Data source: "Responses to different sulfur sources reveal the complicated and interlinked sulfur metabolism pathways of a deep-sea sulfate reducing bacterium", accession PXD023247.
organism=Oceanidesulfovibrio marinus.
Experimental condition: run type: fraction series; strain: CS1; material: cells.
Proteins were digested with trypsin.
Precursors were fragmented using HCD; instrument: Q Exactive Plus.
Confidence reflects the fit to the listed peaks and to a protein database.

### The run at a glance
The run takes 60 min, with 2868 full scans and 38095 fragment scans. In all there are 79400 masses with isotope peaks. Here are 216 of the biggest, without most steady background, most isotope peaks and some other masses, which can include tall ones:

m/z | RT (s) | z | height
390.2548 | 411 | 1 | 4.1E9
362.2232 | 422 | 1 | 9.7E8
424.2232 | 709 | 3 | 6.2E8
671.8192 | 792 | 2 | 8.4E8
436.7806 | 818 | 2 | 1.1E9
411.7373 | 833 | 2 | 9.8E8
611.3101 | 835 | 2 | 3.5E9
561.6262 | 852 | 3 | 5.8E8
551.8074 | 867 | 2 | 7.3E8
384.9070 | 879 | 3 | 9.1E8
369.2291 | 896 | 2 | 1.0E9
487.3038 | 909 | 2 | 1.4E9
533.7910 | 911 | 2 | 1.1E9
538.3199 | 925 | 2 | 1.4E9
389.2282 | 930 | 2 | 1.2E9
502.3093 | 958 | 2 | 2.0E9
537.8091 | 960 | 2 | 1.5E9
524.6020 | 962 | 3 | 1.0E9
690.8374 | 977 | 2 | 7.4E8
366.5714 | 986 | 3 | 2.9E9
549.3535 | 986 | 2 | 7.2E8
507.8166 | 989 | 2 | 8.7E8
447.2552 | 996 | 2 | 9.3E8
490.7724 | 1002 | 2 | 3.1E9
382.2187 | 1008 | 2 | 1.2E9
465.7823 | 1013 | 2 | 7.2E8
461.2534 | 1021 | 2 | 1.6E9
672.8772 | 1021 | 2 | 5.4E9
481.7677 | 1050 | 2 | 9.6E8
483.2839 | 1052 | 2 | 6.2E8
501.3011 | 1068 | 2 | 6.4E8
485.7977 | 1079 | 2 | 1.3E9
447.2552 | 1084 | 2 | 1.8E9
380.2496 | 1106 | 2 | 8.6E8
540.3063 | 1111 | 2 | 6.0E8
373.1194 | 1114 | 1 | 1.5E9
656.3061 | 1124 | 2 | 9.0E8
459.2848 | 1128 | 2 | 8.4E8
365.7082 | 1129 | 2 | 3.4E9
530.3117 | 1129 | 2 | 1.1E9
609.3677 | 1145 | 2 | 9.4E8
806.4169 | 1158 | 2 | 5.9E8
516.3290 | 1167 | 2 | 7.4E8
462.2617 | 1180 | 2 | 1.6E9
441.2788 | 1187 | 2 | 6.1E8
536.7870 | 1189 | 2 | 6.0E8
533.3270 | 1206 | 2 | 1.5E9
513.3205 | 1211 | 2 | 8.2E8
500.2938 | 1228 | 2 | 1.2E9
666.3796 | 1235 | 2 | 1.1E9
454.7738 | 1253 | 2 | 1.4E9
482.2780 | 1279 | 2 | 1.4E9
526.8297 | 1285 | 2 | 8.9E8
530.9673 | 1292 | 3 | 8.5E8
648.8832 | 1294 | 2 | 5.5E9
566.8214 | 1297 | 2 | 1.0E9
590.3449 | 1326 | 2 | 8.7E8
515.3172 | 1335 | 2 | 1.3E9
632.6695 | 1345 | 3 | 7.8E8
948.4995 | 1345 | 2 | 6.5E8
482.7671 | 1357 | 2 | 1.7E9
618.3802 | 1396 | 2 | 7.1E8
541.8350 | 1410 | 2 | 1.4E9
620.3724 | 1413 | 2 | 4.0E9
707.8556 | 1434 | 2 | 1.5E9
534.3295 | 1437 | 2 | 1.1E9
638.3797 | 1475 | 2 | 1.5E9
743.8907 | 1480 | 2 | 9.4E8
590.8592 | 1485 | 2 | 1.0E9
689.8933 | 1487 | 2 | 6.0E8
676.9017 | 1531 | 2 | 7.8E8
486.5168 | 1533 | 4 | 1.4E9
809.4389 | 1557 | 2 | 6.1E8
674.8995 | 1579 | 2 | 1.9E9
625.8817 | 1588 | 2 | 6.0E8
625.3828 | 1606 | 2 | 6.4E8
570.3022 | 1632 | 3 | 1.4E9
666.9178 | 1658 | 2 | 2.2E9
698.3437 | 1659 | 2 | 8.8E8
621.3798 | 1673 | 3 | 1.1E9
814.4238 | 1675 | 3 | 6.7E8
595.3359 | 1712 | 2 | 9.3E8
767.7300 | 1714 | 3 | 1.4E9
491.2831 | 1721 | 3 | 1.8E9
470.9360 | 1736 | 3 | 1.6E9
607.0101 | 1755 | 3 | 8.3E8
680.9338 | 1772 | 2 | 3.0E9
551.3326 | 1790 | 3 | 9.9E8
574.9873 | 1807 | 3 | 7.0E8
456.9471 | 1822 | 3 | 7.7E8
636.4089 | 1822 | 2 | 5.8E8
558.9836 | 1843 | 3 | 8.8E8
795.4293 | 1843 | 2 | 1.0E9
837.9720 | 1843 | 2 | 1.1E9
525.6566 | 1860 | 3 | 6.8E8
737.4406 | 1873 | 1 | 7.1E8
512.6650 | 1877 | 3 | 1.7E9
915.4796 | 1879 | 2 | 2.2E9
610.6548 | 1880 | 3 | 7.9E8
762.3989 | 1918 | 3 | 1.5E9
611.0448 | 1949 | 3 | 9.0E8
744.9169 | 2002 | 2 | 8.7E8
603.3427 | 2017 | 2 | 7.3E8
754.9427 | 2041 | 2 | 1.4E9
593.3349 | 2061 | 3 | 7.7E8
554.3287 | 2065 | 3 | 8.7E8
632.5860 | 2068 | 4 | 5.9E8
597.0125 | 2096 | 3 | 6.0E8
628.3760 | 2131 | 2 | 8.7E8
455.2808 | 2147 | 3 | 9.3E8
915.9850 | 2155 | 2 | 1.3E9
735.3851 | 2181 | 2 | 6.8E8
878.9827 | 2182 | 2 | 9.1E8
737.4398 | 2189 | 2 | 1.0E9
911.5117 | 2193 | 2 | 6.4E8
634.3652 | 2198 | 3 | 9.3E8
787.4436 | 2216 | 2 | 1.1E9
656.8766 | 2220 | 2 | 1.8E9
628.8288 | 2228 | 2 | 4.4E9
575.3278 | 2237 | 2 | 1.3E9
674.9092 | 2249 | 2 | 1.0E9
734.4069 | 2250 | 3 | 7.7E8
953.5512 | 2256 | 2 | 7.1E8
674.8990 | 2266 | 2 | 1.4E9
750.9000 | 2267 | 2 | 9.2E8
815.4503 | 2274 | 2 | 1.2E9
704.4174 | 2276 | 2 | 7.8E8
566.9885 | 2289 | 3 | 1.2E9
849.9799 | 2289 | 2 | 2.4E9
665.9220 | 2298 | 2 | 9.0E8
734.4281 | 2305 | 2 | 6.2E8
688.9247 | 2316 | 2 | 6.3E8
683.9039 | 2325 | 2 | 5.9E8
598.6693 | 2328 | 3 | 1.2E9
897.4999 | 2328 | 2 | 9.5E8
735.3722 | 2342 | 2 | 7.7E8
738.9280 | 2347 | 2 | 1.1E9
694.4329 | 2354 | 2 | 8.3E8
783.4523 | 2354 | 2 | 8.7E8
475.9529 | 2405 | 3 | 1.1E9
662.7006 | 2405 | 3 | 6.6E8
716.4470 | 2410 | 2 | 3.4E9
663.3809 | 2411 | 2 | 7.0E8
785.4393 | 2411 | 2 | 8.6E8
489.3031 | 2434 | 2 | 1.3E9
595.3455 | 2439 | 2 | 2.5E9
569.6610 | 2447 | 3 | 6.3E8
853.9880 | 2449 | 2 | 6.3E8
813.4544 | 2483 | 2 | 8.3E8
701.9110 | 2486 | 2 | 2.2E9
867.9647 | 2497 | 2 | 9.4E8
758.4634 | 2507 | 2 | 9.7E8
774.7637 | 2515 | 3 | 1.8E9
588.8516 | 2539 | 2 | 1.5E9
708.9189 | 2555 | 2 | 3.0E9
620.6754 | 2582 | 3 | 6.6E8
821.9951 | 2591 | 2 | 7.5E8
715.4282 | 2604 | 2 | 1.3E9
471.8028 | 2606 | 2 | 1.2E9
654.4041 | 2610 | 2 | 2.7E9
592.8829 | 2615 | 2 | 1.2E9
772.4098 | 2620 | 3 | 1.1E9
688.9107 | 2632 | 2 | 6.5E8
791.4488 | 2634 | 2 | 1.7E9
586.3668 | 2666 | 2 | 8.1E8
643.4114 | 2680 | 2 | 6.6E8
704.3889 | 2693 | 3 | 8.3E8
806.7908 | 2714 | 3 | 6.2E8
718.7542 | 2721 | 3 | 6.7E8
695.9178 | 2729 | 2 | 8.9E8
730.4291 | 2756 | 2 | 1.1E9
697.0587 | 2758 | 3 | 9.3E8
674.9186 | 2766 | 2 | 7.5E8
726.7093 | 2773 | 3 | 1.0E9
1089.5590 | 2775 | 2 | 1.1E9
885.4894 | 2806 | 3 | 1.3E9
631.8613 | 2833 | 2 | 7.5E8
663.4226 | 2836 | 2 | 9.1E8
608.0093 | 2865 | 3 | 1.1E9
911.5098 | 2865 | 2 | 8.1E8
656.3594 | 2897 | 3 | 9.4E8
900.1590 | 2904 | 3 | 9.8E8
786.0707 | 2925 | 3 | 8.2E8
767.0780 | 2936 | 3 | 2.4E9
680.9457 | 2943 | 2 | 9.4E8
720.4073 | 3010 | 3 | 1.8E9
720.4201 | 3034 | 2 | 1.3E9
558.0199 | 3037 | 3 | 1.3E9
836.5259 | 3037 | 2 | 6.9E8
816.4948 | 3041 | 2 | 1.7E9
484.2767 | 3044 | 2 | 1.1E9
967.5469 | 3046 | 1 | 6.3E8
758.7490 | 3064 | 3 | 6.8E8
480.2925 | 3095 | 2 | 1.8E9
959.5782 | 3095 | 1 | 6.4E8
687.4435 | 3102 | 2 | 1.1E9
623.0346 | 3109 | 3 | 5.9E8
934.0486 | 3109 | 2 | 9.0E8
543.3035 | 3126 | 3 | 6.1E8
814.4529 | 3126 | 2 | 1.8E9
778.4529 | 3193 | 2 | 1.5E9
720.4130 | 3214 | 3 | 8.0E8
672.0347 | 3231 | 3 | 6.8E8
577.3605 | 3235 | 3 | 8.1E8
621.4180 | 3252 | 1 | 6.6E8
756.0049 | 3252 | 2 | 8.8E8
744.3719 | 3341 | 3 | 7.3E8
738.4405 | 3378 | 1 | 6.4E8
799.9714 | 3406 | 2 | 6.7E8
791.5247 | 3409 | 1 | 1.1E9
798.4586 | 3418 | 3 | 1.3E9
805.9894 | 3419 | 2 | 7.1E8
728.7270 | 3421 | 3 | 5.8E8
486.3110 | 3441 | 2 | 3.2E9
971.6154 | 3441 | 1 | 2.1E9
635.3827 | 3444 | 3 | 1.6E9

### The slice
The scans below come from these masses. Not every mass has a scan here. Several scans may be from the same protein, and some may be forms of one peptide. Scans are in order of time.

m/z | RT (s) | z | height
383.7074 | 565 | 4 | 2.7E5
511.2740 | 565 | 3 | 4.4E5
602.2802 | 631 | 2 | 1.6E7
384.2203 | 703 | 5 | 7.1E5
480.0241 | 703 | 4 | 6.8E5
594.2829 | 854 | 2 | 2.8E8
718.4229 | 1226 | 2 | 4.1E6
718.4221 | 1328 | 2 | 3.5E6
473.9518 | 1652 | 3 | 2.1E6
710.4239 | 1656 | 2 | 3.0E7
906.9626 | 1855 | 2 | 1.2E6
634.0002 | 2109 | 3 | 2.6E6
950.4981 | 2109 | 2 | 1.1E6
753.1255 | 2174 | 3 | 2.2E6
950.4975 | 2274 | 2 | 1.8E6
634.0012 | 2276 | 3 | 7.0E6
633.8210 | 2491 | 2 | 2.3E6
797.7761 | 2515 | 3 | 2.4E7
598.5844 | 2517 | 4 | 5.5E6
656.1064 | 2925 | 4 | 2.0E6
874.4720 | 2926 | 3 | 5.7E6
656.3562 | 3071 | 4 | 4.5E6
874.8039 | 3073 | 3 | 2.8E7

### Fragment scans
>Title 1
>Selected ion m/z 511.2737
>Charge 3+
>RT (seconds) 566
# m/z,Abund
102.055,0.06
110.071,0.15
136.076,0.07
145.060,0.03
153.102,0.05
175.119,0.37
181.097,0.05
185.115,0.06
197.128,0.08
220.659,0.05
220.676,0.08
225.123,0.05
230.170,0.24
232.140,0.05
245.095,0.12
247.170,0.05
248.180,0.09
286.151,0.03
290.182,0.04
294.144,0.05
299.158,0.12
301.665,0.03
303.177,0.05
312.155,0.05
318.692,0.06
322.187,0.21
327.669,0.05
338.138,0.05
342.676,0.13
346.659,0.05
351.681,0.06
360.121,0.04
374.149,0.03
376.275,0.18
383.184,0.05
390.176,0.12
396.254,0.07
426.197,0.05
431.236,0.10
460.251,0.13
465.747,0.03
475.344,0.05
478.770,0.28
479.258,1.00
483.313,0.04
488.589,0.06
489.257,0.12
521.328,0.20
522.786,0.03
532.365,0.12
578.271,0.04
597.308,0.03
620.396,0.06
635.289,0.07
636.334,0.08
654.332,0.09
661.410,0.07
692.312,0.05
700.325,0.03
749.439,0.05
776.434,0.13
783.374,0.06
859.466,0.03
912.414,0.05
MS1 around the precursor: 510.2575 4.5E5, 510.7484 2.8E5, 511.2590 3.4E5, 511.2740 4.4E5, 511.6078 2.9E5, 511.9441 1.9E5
Fragment ions:
y1 175.12
y4 460.25
y5 597.31
y5²⁺ 299.16
y6 654.33
y6²⁺ 327.67
y7 783.37
y8 912.41
b2 521.33
b3 620.40
b4 749.44
y7-H2O²⁺ 383.18
E immonium 102.06
H immonium 110.07
Y immonium 136.08
intact tag 230.17
Proposed peptide: K[TMT6plex]YVEEGHGIDR (95%)

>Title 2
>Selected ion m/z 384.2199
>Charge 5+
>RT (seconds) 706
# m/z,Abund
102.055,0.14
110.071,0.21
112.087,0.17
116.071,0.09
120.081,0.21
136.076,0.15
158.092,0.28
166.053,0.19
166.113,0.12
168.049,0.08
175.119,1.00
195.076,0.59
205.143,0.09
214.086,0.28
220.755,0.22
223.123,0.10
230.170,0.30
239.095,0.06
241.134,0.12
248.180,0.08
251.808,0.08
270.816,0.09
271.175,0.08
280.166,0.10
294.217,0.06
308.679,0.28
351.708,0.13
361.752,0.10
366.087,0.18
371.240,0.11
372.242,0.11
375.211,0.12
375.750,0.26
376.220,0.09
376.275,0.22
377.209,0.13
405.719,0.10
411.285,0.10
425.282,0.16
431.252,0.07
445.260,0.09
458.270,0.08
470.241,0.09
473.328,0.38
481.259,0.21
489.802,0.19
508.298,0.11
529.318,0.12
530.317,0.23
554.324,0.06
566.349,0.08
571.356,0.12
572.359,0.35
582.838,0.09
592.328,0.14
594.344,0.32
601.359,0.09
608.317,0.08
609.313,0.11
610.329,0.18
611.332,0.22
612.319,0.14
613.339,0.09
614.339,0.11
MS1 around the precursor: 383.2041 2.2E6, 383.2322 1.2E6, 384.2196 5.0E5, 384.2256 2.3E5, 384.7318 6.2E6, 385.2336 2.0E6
Fragment ions:
y1 175.12
y2²⁺ 166.11
y4²⁺ 280.17
y5²⁺ 308.68
y6²⁺ 377.21
y6³⁺ 251.81
y7²⁺ 405.72
y7³⁺ 270.82
y8²⁺ 470.24
b1²⁺ 294.22
b2²⁺ 375.75
b3²⁺ 425.28
b4²⁺ 489.80
b5²⁺ 554.32
b6²⁺ 582.84
y1-NH3 158.09
E immonium 102.06
H immonium 110.07
R-NH3 immonium 112.09
Y immonium 136.08
intact tag 230.17
Proposed peptide: [TMT6plex]-K[TMT6plex]YVEEGHGIDRR (99%)

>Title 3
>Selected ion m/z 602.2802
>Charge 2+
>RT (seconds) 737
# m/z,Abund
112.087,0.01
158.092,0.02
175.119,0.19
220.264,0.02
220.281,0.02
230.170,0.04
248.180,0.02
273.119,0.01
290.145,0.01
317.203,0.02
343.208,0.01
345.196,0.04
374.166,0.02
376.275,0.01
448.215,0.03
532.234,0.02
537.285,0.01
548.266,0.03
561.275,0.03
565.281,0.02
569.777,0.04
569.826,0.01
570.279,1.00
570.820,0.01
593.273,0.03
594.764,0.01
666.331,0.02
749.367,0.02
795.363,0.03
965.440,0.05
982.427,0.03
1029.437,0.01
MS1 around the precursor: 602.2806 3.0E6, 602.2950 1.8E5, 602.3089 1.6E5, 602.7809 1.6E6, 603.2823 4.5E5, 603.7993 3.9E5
Fragment ions:
y1 175.12
y2 290.15
b1 345.20
b3 565.28
b4 666.33
b7 1029.44
y1-NH3 158.09
y2-NH3 273.12
y3-NH3 374.17
y7-CH4SO 795.36
b5-CH4SO 749.37
b7-CH4SO 965.44
a1 317.20
a3 537.29
prec-CH4SO²⁺ 570.28
prec-H2O²⁺ 593.27
R-NH3 immonium 112.09
intact tag 230.17
Proposed peptide: [TMT6plex]-DGYTM[Oxidation]TDR (99%)

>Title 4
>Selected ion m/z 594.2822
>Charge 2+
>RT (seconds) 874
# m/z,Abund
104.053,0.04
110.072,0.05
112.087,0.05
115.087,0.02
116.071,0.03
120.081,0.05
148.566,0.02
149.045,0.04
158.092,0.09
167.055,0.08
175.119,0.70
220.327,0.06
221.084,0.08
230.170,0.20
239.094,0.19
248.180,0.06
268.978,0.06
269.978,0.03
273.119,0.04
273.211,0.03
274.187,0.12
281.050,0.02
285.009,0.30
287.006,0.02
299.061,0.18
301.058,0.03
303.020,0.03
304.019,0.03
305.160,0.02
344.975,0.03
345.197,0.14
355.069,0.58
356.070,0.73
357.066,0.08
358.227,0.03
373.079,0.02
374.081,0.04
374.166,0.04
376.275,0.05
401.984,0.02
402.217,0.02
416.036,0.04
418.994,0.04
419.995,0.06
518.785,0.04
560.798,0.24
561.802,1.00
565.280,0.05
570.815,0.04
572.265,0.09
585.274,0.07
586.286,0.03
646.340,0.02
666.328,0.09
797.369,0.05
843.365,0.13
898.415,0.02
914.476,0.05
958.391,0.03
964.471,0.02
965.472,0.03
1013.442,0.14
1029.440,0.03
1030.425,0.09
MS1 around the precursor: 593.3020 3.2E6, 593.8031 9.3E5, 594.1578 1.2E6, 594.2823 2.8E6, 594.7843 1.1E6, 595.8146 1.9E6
Compared with scan 3, this peptide measures about 16.00 Da lighter. Recurring here: that scan's b1, b3, b4 and y1. Shifted by that mass: scan 3's b7 to 1013.44.
Fragment ions:
y1 175.12
y7 843.37
b1 345.20
b2 402.22
b3 565.28
b4 666.33
b5 797.37
b6 898.42
b7 1013.44
y1-NH3 158.09
y2-NH3 273.12
y3-NH3 374.17
prec-H2O²⁺ 585.27
M immonium 104.05
R-NH3 immonium 112.09
intact tag 230.17
Proposed peptide: [TMT6plex]-DGYTMTDR (99%)

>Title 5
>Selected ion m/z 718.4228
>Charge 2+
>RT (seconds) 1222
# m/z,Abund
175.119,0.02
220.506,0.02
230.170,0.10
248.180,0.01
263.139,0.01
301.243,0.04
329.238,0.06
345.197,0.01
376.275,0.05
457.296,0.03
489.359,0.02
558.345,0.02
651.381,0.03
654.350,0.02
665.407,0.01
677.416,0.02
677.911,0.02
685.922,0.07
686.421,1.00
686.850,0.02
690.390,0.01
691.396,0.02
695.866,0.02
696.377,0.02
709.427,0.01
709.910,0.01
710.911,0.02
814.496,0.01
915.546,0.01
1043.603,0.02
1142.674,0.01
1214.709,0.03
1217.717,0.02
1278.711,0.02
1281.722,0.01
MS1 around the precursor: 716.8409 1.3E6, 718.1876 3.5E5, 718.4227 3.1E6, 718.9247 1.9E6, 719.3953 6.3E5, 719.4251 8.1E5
Fragment ions:
y1 376.28
y2 489.36
b1 329.24
b2 457.30
b3 558.35
y6-CH4SO 814.50
y7-CH4SO 915.55
y8-CH4SO 1043.60
a1 301.24
prec-CH4SO²⁺ 686.42
prec-NH3²⁺ 709.91
intact tag 230.17
Proposed peptide: [TMT6plex]-VQTGQGM[Oxidation]LK[TMT6plex] (70%)

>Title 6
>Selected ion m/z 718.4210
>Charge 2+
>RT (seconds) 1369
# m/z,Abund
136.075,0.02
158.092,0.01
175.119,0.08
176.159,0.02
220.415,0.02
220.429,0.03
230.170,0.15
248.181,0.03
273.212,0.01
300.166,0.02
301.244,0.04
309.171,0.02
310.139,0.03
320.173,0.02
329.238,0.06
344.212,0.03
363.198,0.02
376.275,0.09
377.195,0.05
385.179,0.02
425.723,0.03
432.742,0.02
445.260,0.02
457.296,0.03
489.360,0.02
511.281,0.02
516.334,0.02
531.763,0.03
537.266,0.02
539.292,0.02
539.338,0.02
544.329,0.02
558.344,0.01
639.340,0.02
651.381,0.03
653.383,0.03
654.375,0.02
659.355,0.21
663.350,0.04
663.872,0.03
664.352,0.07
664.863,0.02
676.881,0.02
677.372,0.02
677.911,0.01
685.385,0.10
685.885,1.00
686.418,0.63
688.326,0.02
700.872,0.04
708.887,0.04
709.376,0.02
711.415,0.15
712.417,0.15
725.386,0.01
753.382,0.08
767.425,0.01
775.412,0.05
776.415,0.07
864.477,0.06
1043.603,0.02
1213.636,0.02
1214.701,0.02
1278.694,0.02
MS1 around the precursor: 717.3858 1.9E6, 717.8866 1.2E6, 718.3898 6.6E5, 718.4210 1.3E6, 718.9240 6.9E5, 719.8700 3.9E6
Fragment ions:
y1 376.28
y2 489.36
b1 329.24
b2 457.30
b3 558.34
y8-CH4SO 1043.60
a1 301.24
prec-CH4SO²⁺ 686.42
intact tag 230.17
Proposed peptide: [TMT6plex]-VQTGQGM[Oxidation]LK[TMT6plex] (50%)

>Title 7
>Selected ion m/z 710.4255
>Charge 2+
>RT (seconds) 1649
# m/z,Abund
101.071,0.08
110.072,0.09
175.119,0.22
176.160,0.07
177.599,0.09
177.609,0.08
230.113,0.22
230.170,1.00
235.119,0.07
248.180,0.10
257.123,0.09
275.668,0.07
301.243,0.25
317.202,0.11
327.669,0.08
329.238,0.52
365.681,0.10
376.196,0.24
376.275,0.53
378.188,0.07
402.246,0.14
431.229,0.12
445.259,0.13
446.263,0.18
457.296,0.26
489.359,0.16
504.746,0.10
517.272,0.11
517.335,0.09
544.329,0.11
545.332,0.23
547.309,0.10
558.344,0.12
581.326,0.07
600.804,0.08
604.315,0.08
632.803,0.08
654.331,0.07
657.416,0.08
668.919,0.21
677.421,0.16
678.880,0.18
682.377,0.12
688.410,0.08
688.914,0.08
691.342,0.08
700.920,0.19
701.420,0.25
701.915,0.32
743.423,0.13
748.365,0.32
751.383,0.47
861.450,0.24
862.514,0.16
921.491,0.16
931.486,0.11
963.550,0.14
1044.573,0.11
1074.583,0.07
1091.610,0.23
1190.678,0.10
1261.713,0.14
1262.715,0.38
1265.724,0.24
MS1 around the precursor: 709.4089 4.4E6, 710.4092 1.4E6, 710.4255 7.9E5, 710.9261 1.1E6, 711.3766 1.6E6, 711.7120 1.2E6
Fragment ions:
y1 376.28
y2 489.36
y4 677.42
y7 963.55
y8 1091.61
b1 329.24
b2 457.30
b3 558.34
b5 743.42
b7 931.49
b8 1044.57
y8-NH3 1074.58
a1 301.24
prec-H2O²⁺ 701.42
prec-NH3²⁺ 701.92
Q immonium 101.07
intact tag 230.17
Proposed peptide: [TMT6plex]-VQTGQGMLK[TMT6plex] (99%)

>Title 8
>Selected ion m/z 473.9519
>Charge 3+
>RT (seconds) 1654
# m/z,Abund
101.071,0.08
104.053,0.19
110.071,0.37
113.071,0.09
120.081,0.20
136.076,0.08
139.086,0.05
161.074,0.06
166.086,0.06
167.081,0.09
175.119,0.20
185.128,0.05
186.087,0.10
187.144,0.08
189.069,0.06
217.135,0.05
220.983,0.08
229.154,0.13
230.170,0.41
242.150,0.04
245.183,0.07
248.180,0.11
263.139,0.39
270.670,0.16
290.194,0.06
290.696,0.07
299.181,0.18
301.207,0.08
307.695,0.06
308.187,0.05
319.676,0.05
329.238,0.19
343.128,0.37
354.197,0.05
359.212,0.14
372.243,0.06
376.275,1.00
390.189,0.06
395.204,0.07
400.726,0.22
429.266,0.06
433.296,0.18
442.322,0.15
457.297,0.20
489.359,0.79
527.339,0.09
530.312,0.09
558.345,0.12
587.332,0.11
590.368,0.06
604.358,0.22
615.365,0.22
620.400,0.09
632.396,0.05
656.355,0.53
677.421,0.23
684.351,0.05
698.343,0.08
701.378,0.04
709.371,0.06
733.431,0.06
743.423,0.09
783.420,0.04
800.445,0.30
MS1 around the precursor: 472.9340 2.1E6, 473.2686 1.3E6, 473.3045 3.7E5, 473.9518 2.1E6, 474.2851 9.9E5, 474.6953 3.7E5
The same neutral mass as scan 7, in a different charge state and at about the same time. Shared peaks include that scan's b1, b2, b3, b5, y1, y2 and y4.
Fragment ions:
y1 376.28
y2 489.36
y2²⁺ 245.18
y3 620.40
y4 677.42
b1 329.24
b2 457.30
b3 558.35
b4 615.37
b5 743.42
b6 800.45
b6-NH3 783.42
Q immonium 101.07
M immonium 104.05
intact tag 230.17
Proposed peptide: [TMT6plex]-VQTGQGMLK[TMT6plex] (99%)

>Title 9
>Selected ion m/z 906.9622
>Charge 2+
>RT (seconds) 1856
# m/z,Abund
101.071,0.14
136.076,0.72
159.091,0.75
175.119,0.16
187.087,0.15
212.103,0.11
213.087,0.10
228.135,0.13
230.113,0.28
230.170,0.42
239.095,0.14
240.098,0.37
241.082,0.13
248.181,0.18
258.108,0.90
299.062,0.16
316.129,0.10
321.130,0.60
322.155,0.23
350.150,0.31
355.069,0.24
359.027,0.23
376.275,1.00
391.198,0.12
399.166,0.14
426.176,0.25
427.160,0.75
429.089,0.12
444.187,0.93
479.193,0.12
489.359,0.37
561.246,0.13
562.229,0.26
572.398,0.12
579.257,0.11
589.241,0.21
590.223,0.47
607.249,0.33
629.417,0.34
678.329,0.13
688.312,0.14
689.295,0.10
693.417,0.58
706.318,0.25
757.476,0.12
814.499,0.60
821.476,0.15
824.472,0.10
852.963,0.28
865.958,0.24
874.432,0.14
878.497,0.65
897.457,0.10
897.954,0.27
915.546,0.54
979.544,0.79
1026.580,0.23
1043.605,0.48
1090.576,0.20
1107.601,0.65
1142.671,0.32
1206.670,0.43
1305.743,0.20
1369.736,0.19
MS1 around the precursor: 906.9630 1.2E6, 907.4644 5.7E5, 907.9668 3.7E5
Fragment ions:
y1 376.28
y2 489.36
y4 693.42
y5 821.48
y6 878.50
y7 979.54
y8 1107.60
y9 1206.67
y10 1369.74
b2 258.11
b3 444.19
b4 607.25
b5 706.32
y3-CH4SO 572.40
y4-CH4SO 629.42
y5-CH4SO 757.48
y6-CH4SO 814.50
y7-CH4SO 915.55
y8-CH4SO 1043.61
y8-NH3 1090.58
y9-CH4SO 1142.67
y10-CH4SO 1305.74
b2-H2O 240.10
b2-NH3 241.08
b3-H2O 426.18
b3-NH3 427.16
b4-H2O 589.24
b4-NH3 590.22
b5-H2O 688.31
b5-NH3 689.30
a1 101.07
a2 230.11
a4 579.26
prec-H2O²⁺ 897.95
int(VQ) 228.14
int(EW) 316.13
int(WY-CO) 322.16
int(WY) 350.15
int(YVQ) 391.20
int(EWY) 479.19
Y immonium 136.08
W immonium 159.09
intact tag 230.17
Proposed peptide: QEWYVQTGQGM[Oxidation]LK[TMT6plex] (99%)

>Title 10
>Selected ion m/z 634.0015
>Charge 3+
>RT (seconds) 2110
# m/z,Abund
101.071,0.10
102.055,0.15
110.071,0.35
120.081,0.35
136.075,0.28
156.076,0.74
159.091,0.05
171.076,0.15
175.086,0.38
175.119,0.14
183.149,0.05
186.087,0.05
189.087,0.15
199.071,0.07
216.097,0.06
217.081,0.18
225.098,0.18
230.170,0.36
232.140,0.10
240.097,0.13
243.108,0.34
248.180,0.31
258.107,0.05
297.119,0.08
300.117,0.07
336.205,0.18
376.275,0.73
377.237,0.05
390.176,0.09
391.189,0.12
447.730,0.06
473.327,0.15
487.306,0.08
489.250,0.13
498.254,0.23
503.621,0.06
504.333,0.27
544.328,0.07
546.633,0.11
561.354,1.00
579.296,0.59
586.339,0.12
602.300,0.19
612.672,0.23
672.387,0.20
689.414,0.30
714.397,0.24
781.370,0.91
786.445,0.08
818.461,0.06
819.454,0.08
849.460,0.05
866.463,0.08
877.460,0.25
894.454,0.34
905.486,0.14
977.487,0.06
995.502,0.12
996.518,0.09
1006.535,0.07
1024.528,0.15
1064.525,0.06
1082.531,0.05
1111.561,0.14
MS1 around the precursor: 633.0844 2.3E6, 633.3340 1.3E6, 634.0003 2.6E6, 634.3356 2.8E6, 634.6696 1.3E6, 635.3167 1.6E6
Fragment ions:
y1 376.28
y2 504.33
y3 561.35
y4 689.41
y5 818.46
y6 905.49
y7 1006.54
b1 377.24
b3 579.30
b4 781.37
b5 894.45
b6 995.50
b7 1082.53
y2-NH3 487.31
y3-NH3 544.33
y4-NH3 672.39
b6-H2O 977.49
b7-H2O 1064.53
a5 866.46
int(TS-H2O) 171.08
int(QG) 186.09
int(TS) 189.09
int(SE-H2O) 199.07
int(SE) 217.08
int(EQ-H2O) 240.10
int(EQ) 258.11
Q immonium 101.07
E immonium 102.06
F immonium 120.08
W immonium 159.09
intact tag 230.17
Proposed peptide: [TMT6plex]-FSDW[Oxidation]ITSEQGQK[TMT6plex] (90%)

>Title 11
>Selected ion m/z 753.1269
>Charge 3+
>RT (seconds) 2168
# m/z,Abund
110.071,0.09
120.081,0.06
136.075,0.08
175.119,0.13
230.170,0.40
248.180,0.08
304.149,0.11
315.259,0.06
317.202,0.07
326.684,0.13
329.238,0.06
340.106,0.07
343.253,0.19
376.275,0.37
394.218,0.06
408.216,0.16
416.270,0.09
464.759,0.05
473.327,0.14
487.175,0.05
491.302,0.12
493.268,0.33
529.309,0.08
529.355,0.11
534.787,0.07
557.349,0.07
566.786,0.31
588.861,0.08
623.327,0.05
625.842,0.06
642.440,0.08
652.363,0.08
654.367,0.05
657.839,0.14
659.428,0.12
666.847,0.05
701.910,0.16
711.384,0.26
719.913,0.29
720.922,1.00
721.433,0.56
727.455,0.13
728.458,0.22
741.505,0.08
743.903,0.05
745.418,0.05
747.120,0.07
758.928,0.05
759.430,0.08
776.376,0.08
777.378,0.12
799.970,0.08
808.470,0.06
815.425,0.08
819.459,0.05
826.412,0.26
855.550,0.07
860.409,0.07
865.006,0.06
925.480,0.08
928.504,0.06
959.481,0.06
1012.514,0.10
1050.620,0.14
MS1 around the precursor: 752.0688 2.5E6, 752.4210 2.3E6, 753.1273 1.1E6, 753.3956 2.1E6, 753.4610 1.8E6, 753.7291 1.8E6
Fragment ions:
y1 376.28
y4 659.43
y5 819.46
y6²⁺ 588.86
y8²⁺ 701.91
y9²⁺ 758.93
y10²⁺ 808.47
y11²⁺ 865.01
b1 317.20
b2 416.27
b3 529.36
b4 642.44
b5 741.51
b6 855.55
b10²⁺ 799.97
prec-H2O³⁺ 747.12
intact tag 230.17
y9²⁺ iso1 759.43
Proposed peptide: [TMT6plex]-SVIIVNPEK[TMT6plex]C[Carbamidomethyl]PSVK[TMT6plex] (99%)

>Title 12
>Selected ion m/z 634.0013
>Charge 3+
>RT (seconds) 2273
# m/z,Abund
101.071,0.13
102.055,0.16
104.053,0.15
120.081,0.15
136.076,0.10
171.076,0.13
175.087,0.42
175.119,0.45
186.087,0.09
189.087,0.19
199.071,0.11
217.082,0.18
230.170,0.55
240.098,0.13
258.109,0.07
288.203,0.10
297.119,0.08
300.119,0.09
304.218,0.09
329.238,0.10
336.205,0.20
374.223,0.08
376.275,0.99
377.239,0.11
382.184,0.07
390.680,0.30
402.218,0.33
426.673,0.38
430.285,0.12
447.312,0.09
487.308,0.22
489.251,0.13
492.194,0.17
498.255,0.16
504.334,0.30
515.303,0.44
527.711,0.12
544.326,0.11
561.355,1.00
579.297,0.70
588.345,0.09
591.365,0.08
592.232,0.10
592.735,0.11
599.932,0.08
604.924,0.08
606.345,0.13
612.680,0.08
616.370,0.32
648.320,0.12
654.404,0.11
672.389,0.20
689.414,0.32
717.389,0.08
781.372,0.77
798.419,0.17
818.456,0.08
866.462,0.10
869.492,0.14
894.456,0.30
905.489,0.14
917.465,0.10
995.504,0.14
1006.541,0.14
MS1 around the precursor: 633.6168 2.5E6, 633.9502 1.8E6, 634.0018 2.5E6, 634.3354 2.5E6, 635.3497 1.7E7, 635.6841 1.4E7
The same precursor as scan 10, but 3 min later. The peaks in common include that scan's b6, y1, y2, y3, y4, y5, y6 and y7.
Fragment ions:
y1 376.28
y2 504.33
y3 561.36
y4 689.41
y5 818.46
y6 905.49
y7 1006.54
b1 377.24
b3 579.30
b4 781.37
b5 894.46
b6 995.50
y2-NH3 487.31
y3-NH3 544.33
y4-NH3 672.39
a5 866.46
int(TS-H2O) 171.08
int(QG) 186.09
int(TS) 189.09
int(SE-H2O) 199.07
int(SE) 217.08
int(EQ-H2O) 240.10
int(EQ) 258.11
Q immonium 101.07
E immonium 102.06
F immonium 120.08
intact tag 230.17
Proposed peptide: [TMT6plex]-FSDW[Oxidation]ITSEQGQK[TMT6plex] (90%)

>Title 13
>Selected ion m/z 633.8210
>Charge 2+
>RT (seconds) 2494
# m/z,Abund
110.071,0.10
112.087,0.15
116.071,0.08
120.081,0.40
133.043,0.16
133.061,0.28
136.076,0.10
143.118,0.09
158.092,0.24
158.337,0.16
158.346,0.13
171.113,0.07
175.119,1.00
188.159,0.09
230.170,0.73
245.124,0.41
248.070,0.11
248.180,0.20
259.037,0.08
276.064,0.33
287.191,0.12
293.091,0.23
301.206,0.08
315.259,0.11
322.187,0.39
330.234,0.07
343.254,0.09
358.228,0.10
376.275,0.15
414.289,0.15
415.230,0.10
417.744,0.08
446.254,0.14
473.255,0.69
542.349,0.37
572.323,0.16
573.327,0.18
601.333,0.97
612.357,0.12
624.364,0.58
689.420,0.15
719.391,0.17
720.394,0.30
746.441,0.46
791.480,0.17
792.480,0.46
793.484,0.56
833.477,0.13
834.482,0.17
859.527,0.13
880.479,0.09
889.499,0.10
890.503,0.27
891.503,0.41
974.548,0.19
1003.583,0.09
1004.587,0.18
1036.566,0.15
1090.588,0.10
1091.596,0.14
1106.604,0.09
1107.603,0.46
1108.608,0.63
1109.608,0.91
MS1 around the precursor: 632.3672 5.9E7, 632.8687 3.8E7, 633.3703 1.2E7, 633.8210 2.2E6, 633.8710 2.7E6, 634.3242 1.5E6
Fragment ions:
y1 133.06
y2 293.09
b1 301.21
b2 414.29
b3 542.35
b4 689.42
b5 746.44
b6 859.53
b7 974.55
y2-NH3 276.06
F immonium 120.08
C(cam) immonium 133.04
intact tag 230.17
Proposed peptide: [TMT6plex]-ALQFGIDC[Carbamidomethyl]N (99%)

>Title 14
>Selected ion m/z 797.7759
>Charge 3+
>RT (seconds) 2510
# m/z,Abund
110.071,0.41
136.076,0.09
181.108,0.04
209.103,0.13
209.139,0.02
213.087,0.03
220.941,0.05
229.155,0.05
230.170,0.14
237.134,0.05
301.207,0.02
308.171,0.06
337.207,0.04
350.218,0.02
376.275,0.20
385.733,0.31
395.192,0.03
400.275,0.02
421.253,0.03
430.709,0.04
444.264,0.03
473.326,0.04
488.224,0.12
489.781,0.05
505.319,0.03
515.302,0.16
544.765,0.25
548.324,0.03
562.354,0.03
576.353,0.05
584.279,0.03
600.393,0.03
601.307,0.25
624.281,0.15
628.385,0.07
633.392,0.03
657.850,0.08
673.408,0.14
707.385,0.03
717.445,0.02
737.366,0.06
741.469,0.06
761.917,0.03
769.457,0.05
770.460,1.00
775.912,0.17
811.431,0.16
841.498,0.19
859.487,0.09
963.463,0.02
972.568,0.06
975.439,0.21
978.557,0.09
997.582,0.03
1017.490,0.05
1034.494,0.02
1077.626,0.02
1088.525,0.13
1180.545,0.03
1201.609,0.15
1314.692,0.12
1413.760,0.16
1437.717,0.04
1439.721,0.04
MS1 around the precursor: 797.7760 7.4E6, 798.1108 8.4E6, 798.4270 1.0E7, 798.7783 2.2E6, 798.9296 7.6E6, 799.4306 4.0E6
Fragment ions:
y1 376.28
y2 505.32
y3 576.35
y4 673.41
y4²⁺ 337.21
y5 770.46
y5²⁺ 385.73
y6 841.50
y6²⁺ 421.25
y7 978.56
y7²⁺ 489.78
y8 1077.63
b2 400.28
b3 515.30
b7 975.44
b8 1088.53
b9 1201.61
b10 1314.69
b11 1413.76
b12²⁺ 775.91
b13²⁺ 811.43
int(HA-CO) 181.11
int(HA) 209.10
int(VH-CO) 209.14
int(VH) 237.13
int(VHA) 308.17
int(LVH) 350.22
int(PPAE) 395.19
H immonium 110.07
intact tag 230.17
Proposed peptide: [TMT6plex]-GIDC[Carbamidomethyl]NADILLVHAPPAEK[TMT6plex] (99%)

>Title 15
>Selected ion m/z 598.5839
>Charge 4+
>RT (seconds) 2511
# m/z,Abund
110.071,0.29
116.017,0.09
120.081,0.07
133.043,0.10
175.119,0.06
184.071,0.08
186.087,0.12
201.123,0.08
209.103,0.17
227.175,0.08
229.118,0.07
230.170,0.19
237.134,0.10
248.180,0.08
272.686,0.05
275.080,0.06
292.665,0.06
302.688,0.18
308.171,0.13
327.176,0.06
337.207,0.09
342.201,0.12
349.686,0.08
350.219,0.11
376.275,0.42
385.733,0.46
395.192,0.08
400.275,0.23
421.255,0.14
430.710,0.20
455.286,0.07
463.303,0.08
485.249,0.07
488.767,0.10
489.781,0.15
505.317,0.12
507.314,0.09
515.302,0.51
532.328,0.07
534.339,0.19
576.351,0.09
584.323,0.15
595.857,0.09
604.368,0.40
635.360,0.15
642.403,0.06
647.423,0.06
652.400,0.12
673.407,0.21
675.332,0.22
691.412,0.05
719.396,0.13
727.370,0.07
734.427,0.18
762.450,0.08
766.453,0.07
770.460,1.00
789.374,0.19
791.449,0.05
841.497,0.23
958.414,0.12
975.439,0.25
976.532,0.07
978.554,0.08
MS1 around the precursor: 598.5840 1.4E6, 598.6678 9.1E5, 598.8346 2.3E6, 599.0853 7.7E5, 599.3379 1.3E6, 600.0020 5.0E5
The same neutral mass as scan 14, in a different charge state and at about the same time. Shared peaks include that scan's y4, y4²⁺, y5, y5²⁺, y6, y6²⁺, y7 and y7²⁺.
Fragment ions:
y1 376.28
y2 505.32
y3 576.35
y4 673.41
y4²⁺ 337.21
y5 770.46
y5²⁺ 385.73
y6 841.50
y6²⁺ 421.26
y7 978.55
y7²⁺ 489.78
y9²⁺ 595.86
y10²⁺ 652.40
y12²⁺ 766.45
b2 400.28
b3 515.30
b4 675.33
b5 789.37
b7 975.44
b7-NH3 958.41
int(NA) 186.09
int(ID-CO) 201.12
int(HA) 209.10
int(IL) 227.18
int(ID) 229.12
int(VH) 237.13
int(C[Carbamidomethyl]N) 275.08
int(VHA) 308.17
int(DIL) 342.20
int(LVH) 350.22
int(PPAE) 395.19
int(DILL) 455.29
int(LLVH) 463.30
H immonium 110.07
C(cam) immonium 133.04
intact tag 230.17
Proposed peptide: [TMT6plex]-GIDC[Carbamidomethyl]NADILLVHAPPAEK[TMT6plex] (99%)

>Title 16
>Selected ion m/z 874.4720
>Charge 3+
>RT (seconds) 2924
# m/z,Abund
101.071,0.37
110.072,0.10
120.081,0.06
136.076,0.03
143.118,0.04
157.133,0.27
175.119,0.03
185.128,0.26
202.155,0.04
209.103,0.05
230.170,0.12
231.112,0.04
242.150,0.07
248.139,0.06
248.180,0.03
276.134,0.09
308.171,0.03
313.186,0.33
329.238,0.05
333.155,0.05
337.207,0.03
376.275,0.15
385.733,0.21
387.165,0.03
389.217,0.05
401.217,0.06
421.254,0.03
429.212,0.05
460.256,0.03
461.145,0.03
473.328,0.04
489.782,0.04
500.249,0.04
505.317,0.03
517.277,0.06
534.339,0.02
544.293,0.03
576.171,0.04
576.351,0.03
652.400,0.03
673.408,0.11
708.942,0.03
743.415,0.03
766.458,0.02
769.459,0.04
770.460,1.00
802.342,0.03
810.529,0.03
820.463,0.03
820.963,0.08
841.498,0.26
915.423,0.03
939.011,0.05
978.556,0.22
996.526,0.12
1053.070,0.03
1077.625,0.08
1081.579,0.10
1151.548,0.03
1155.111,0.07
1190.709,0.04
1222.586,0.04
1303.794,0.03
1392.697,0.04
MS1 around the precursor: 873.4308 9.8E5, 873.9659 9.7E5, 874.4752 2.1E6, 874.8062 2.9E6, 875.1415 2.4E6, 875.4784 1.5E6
Against scan 15, this peptide measures about 230.09 Da heavier. The peaks in common include scan 15's y5, y5²⁺, y6, y6²⁺, y7, y7²⁺, y10²⁺ and y12²⁺.
Fragment ions:
y1 376.28
y2 505.32
y3 576.35
y4 673.41
y4²⁺ 337.21
y5 770.46
y5²⁺ 385.73
y6 841.50
y6²⁺ 421.25
y7 978.56
y7²⁺ 489.78
y8 1077.63
y9 1190.71
y10 1303.79
y10²⁺ 652.40
y11²⁺ 708.94
y12²⁺ 766.46
y15²⁺ 939.01
y16²⁺ 996.53
y17²⁺ 1053.07
y18²⁺ 1081.58
y19²⁺ 1155.11
b2 185.13
b3 313.19
b4 460.26
b5 517.28
b5-NH3 500.25
a2 157.13
int(HA) 209.10
int(LQ) 242.15
int(QF-CO) 248.14
int(QF) 276.13
int(VHA) 308.17
int(QFG) 333.16
int(LQF) 389.22
int(DC[Carbamidomethyl]NA) 461.15
Q immonium 101.07
H immonium 110.07
F immonium 120.08
intact tag 230.17
Proposed peptide: ALQFGIDC[Carbamidomethyl]NADILLVHAPPAEK[TMT6plex] (99%)

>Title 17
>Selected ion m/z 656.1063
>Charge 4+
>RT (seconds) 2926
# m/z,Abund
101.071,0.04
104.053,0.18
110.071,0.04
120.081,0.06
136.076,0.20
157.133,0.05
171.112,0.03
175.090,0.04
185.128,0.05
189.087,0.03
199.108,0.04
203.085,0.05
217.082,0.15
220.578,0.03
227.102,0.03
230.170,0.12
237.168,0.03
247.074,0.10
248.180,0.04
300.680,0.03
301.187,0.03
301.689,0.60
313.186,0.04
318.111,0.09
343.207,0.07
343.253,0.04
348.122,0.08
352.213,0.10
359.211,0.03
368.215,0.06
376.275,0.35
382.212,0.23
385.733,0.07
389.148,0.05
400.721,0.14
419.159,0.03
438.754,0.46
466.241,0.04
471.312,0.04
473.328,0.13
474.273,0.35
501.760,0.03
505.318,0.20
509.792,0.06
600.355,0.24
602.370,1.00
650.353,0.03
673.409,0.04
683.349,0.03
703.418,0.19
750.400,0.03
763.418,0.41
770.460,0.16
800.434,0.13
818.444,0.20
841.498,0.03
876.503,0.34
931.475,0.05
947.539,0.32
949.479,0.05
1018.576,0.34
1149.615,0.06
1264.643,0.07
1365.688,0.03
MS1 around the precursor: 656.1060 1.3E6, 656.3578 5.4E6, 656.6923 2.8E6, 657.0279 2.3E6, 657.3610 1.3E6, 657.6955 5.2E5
Same neutral mass as scan 16, at another charge and at about the same time. The peaks in common include that scan's b2, b3, y1, y2, y4, y5, y5²⁺ and y6.
Fragment ions:
y1 376.28
y2 505.32
y4 673.41
y5 770.46
y5²⁺ 385.73
y6 841.50
b2 185.13
b3 313.19
a2 157.13
Q immonium 101.07
H immonium 110.07
F immonium 120.08
intact tag 230.17
Proposed peptide: ALQFGIDC[Carbamidomethyl]NADILLVHAPPAEK[TMT6plex] (65%); alternatively ALQFGIDC[Carbamidomethyl]NADILLVHAPAPEK[TMT6plex] (20%)
These differ by one swap of neighbours.

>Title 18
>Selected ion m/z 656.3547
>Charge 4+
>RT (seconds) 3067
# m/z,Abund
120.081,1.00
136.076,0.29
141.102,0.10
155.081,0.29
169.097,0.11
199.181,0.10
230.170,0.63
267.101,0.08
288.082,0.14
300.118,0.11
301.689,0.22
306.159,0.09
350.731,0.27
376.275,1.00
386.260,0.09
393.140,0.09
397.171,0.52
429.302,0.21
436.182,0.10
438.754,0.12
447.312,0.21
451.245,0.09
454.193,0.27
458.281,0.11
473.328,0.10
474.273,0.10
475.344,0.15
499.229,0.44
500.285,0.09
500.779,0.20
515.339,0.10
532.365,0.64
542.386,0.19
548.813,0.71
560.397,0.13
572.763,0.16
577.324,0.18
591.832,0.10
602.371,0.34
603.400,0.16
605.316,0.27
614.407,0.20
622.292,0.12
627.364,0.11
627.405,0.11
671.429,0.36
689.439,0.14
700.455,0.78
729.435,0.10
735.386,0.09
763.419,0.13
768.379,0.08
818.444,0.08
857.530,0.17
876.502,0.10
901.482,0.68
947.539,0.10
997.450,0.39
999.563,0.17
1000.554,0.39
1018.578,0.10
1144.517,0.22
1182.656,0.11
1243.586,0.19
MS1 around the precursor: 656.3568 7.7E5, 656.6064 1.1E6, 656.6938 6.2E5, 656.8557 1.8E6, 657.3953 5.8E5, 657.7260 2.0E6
Fragment ions:
y1 376.28
y2 475.34
y3 532.37
y4 603.40
y5 700.46
y5²⁺ 350.73
y8 999.56
y8²⁺ 500.29
y9²⁺ 548.81
y10²⁺ 577.32
b2 458.28
b3 605.32
b4 768.38
b6 997.45
b7 1144.52
b8 1243.59
y3-NH3 515.34
int(PA-CO) 141.10
int(GP) 155.08
int(PA) 169.10
int(PSD) 300.12
int(YND) 393.14
int(PPSD) 397.17
F immonium 120.08
Y immonium 136.08
intact tag 230.17
Proposed peptide: [TMT6plex]-EVM[Oxidation]YNDFVIIGPPSDPAGVK[TMT6plex] (99%)
Looks chimeric with: [TMT6plex]-IQEYLAAMDTPEK[TMT6plex], 3+, precursor 656.36. Ions: y3 602.37, b4 763.42, y5 818.44, b5 876.50, b6 947.54, b7 1018.58

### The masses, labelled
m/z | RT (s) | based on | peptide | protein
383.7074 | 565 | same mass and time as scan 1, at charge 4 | K[TMT6plex]YVEEGHGIDR | Tungsten ABC transporter substrate-binding protein (A0A6P1ZKL6)
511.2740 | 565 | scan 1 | K[TMT6plex]YVEEGHGIDR | Tungsten ABC transporter substrate-binding protein (A0A6P1ZKL6)
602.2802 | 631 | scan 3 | [TMT6plex]-DGYTM[Oxidation]TDR | Tungsten ABC transporter substrate-binding protein (A0A6P1ZKL6)
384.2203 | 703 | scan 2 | [TMT6plex]-K[TMT6plex]YVEEGHGIDRR | Tungsten ABC transporter substrate-binding protein (A0A6P1ZKL6)
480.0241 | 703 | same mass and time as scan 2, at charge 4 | [TMT6plex]-K[TMT6plex]YVEEGHGIDRR | Tungsten ABC transporter substrate-binding protein (A0A6P1ZKL6)
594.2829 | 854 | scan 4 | [TMT6plex]-DGYTMTDR | Tungsten ABC transporter substrate-binding protein (A0A6P1ZKL6)
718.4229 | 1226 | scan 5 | [TMT6plex]-VQTGQGM[Oxidation]LK[TMT6plex] (uncertain) | Tungsten ABC transporter substrate-binding protein (A0A6P1ZKL6), if the peptide is right
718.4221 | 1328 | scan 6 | [TMT6plex]-VQTGQGM[Oxidation]LK[TMT6plex] (uncertain) | Tungsten ABC transporter substrate-binding protein (A0A6P1ZKL6), if the peptide is right
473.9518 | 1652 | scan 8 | [TMT6plex]-VQTGQGMLK[TMT6plex] | Tungsten ABC transporter substrate-binding protein (A0A6P1ZKL6)
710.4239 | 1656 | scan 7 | [TMT6plex]-VQTGQGMLK[TMT6plex] | Tungsten ABC transporter substrate-binding protein (A0A6P1ZKL6)
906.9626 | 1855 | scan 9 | QEWYVQTGQGM[Oxidation]LK[TMT6plex] | Tungsten ABC transporter substrate-binding protein (A0A6P1ZKL6)
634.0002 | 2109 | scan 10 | [TMT6plex]-FSDW[Oxidation]ITSEQGQK[TMT6plex] | Tungsten ABC transporter substrate-binding protein (A0A6P1ZKL6)
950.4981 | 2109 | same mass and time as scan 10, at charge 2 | [TMT6plex]-FSDW[Oxidation]ITSEQGQK[TMT6plex] | Tungsten ABC transporter substrate-binding protein (A0A6P1ZKL6)
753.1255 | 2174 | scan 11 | [TMT6plex]-SVIIVNPEK[TMT6plex]C[Carbamidomethyl]PSVK[TMT6plex] | Tungsten ABC transporter substrate-binding protein (A0A6P1ZKL6)
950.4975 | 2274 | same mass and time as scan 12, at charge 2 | [TMT6plex]-FSDW[Oxidation]ITSEQGQK[TMT6plex] | Tungsten ABC transporter substrate-binding protein (A0A6P1ZKL6)
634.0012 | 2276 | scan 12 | [TMT6plex]-FSDW[Oxidation]ITSEQGQK[TMT6plex] | Tungsten ABC transporter substrate-binding protein (A0A6P1ZKL6)
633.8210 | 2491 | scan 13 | [TMT6plex]-ALQFGIDC[Carbamidomethyl]N | Tungsten ABC transporter substrate-binding protein (A0A6P1ZKL6)
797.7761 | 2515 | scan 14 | [TMT6plex]-GIDC[Carbamidomethyl]NADILLVHAPPAEK[TMT6plex] | Tungsten ABC transporter substrate-binding protein (A0A6P1ZKL6)
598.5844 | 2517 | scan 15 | [TMT6plex]-GIDC[Carbamidomethyl]NADILLVHAPPAEK[TMT6plex] | Tungsten ABC transporter substrate-binding protein (A0A6P1ZKL6)
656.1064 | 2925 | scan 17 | ALQFGIDC[Carbamidomethyl]NADILLVHAPPAEK[TMT6plex] (uncertain) | Tungsten ABC transporter substrate-binding protein (A0A6P1ZKL6), if the peptide is right
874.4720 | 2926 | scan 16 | ALQFGIDC[Carbamidomethyl]NADILLVHAPPAEK[TMT6plex] | Tungsten ABC transporter substrate-binding protein (A0A6P1ZKL6)
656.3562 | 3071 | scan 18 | [TMT6plex]-EVM[Oxidation]YNDFVIIGPPSDPAGVK[TMT6plex] | Tungsten ABC transporter substrate-binding protein (A0A6P1ZKL6)
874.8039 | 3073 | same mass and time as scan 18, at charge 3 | [TMT6plex]-EVM[Oxidation]YNDFVIIGPPSDPAGVK[TMT6plex] | Tungsten ABC transporter substrate-binding protein (A0A6P1ZKL6)

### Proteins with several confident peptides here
- Scans 1, 2, 3, 4, 7, 8, 9, 10, 11, 12, 13, 14, 15, 16 and 18: 11 peptides of Tungsten ABC transporter substrate-binding protein (DQK91_04890, A0A6P1ZKL6). These scans cover residues 67-120, 166-178, 187-194, 225-238 and 245-256 of its 274 residues. Scans 5, 6 and 17 may belong here too.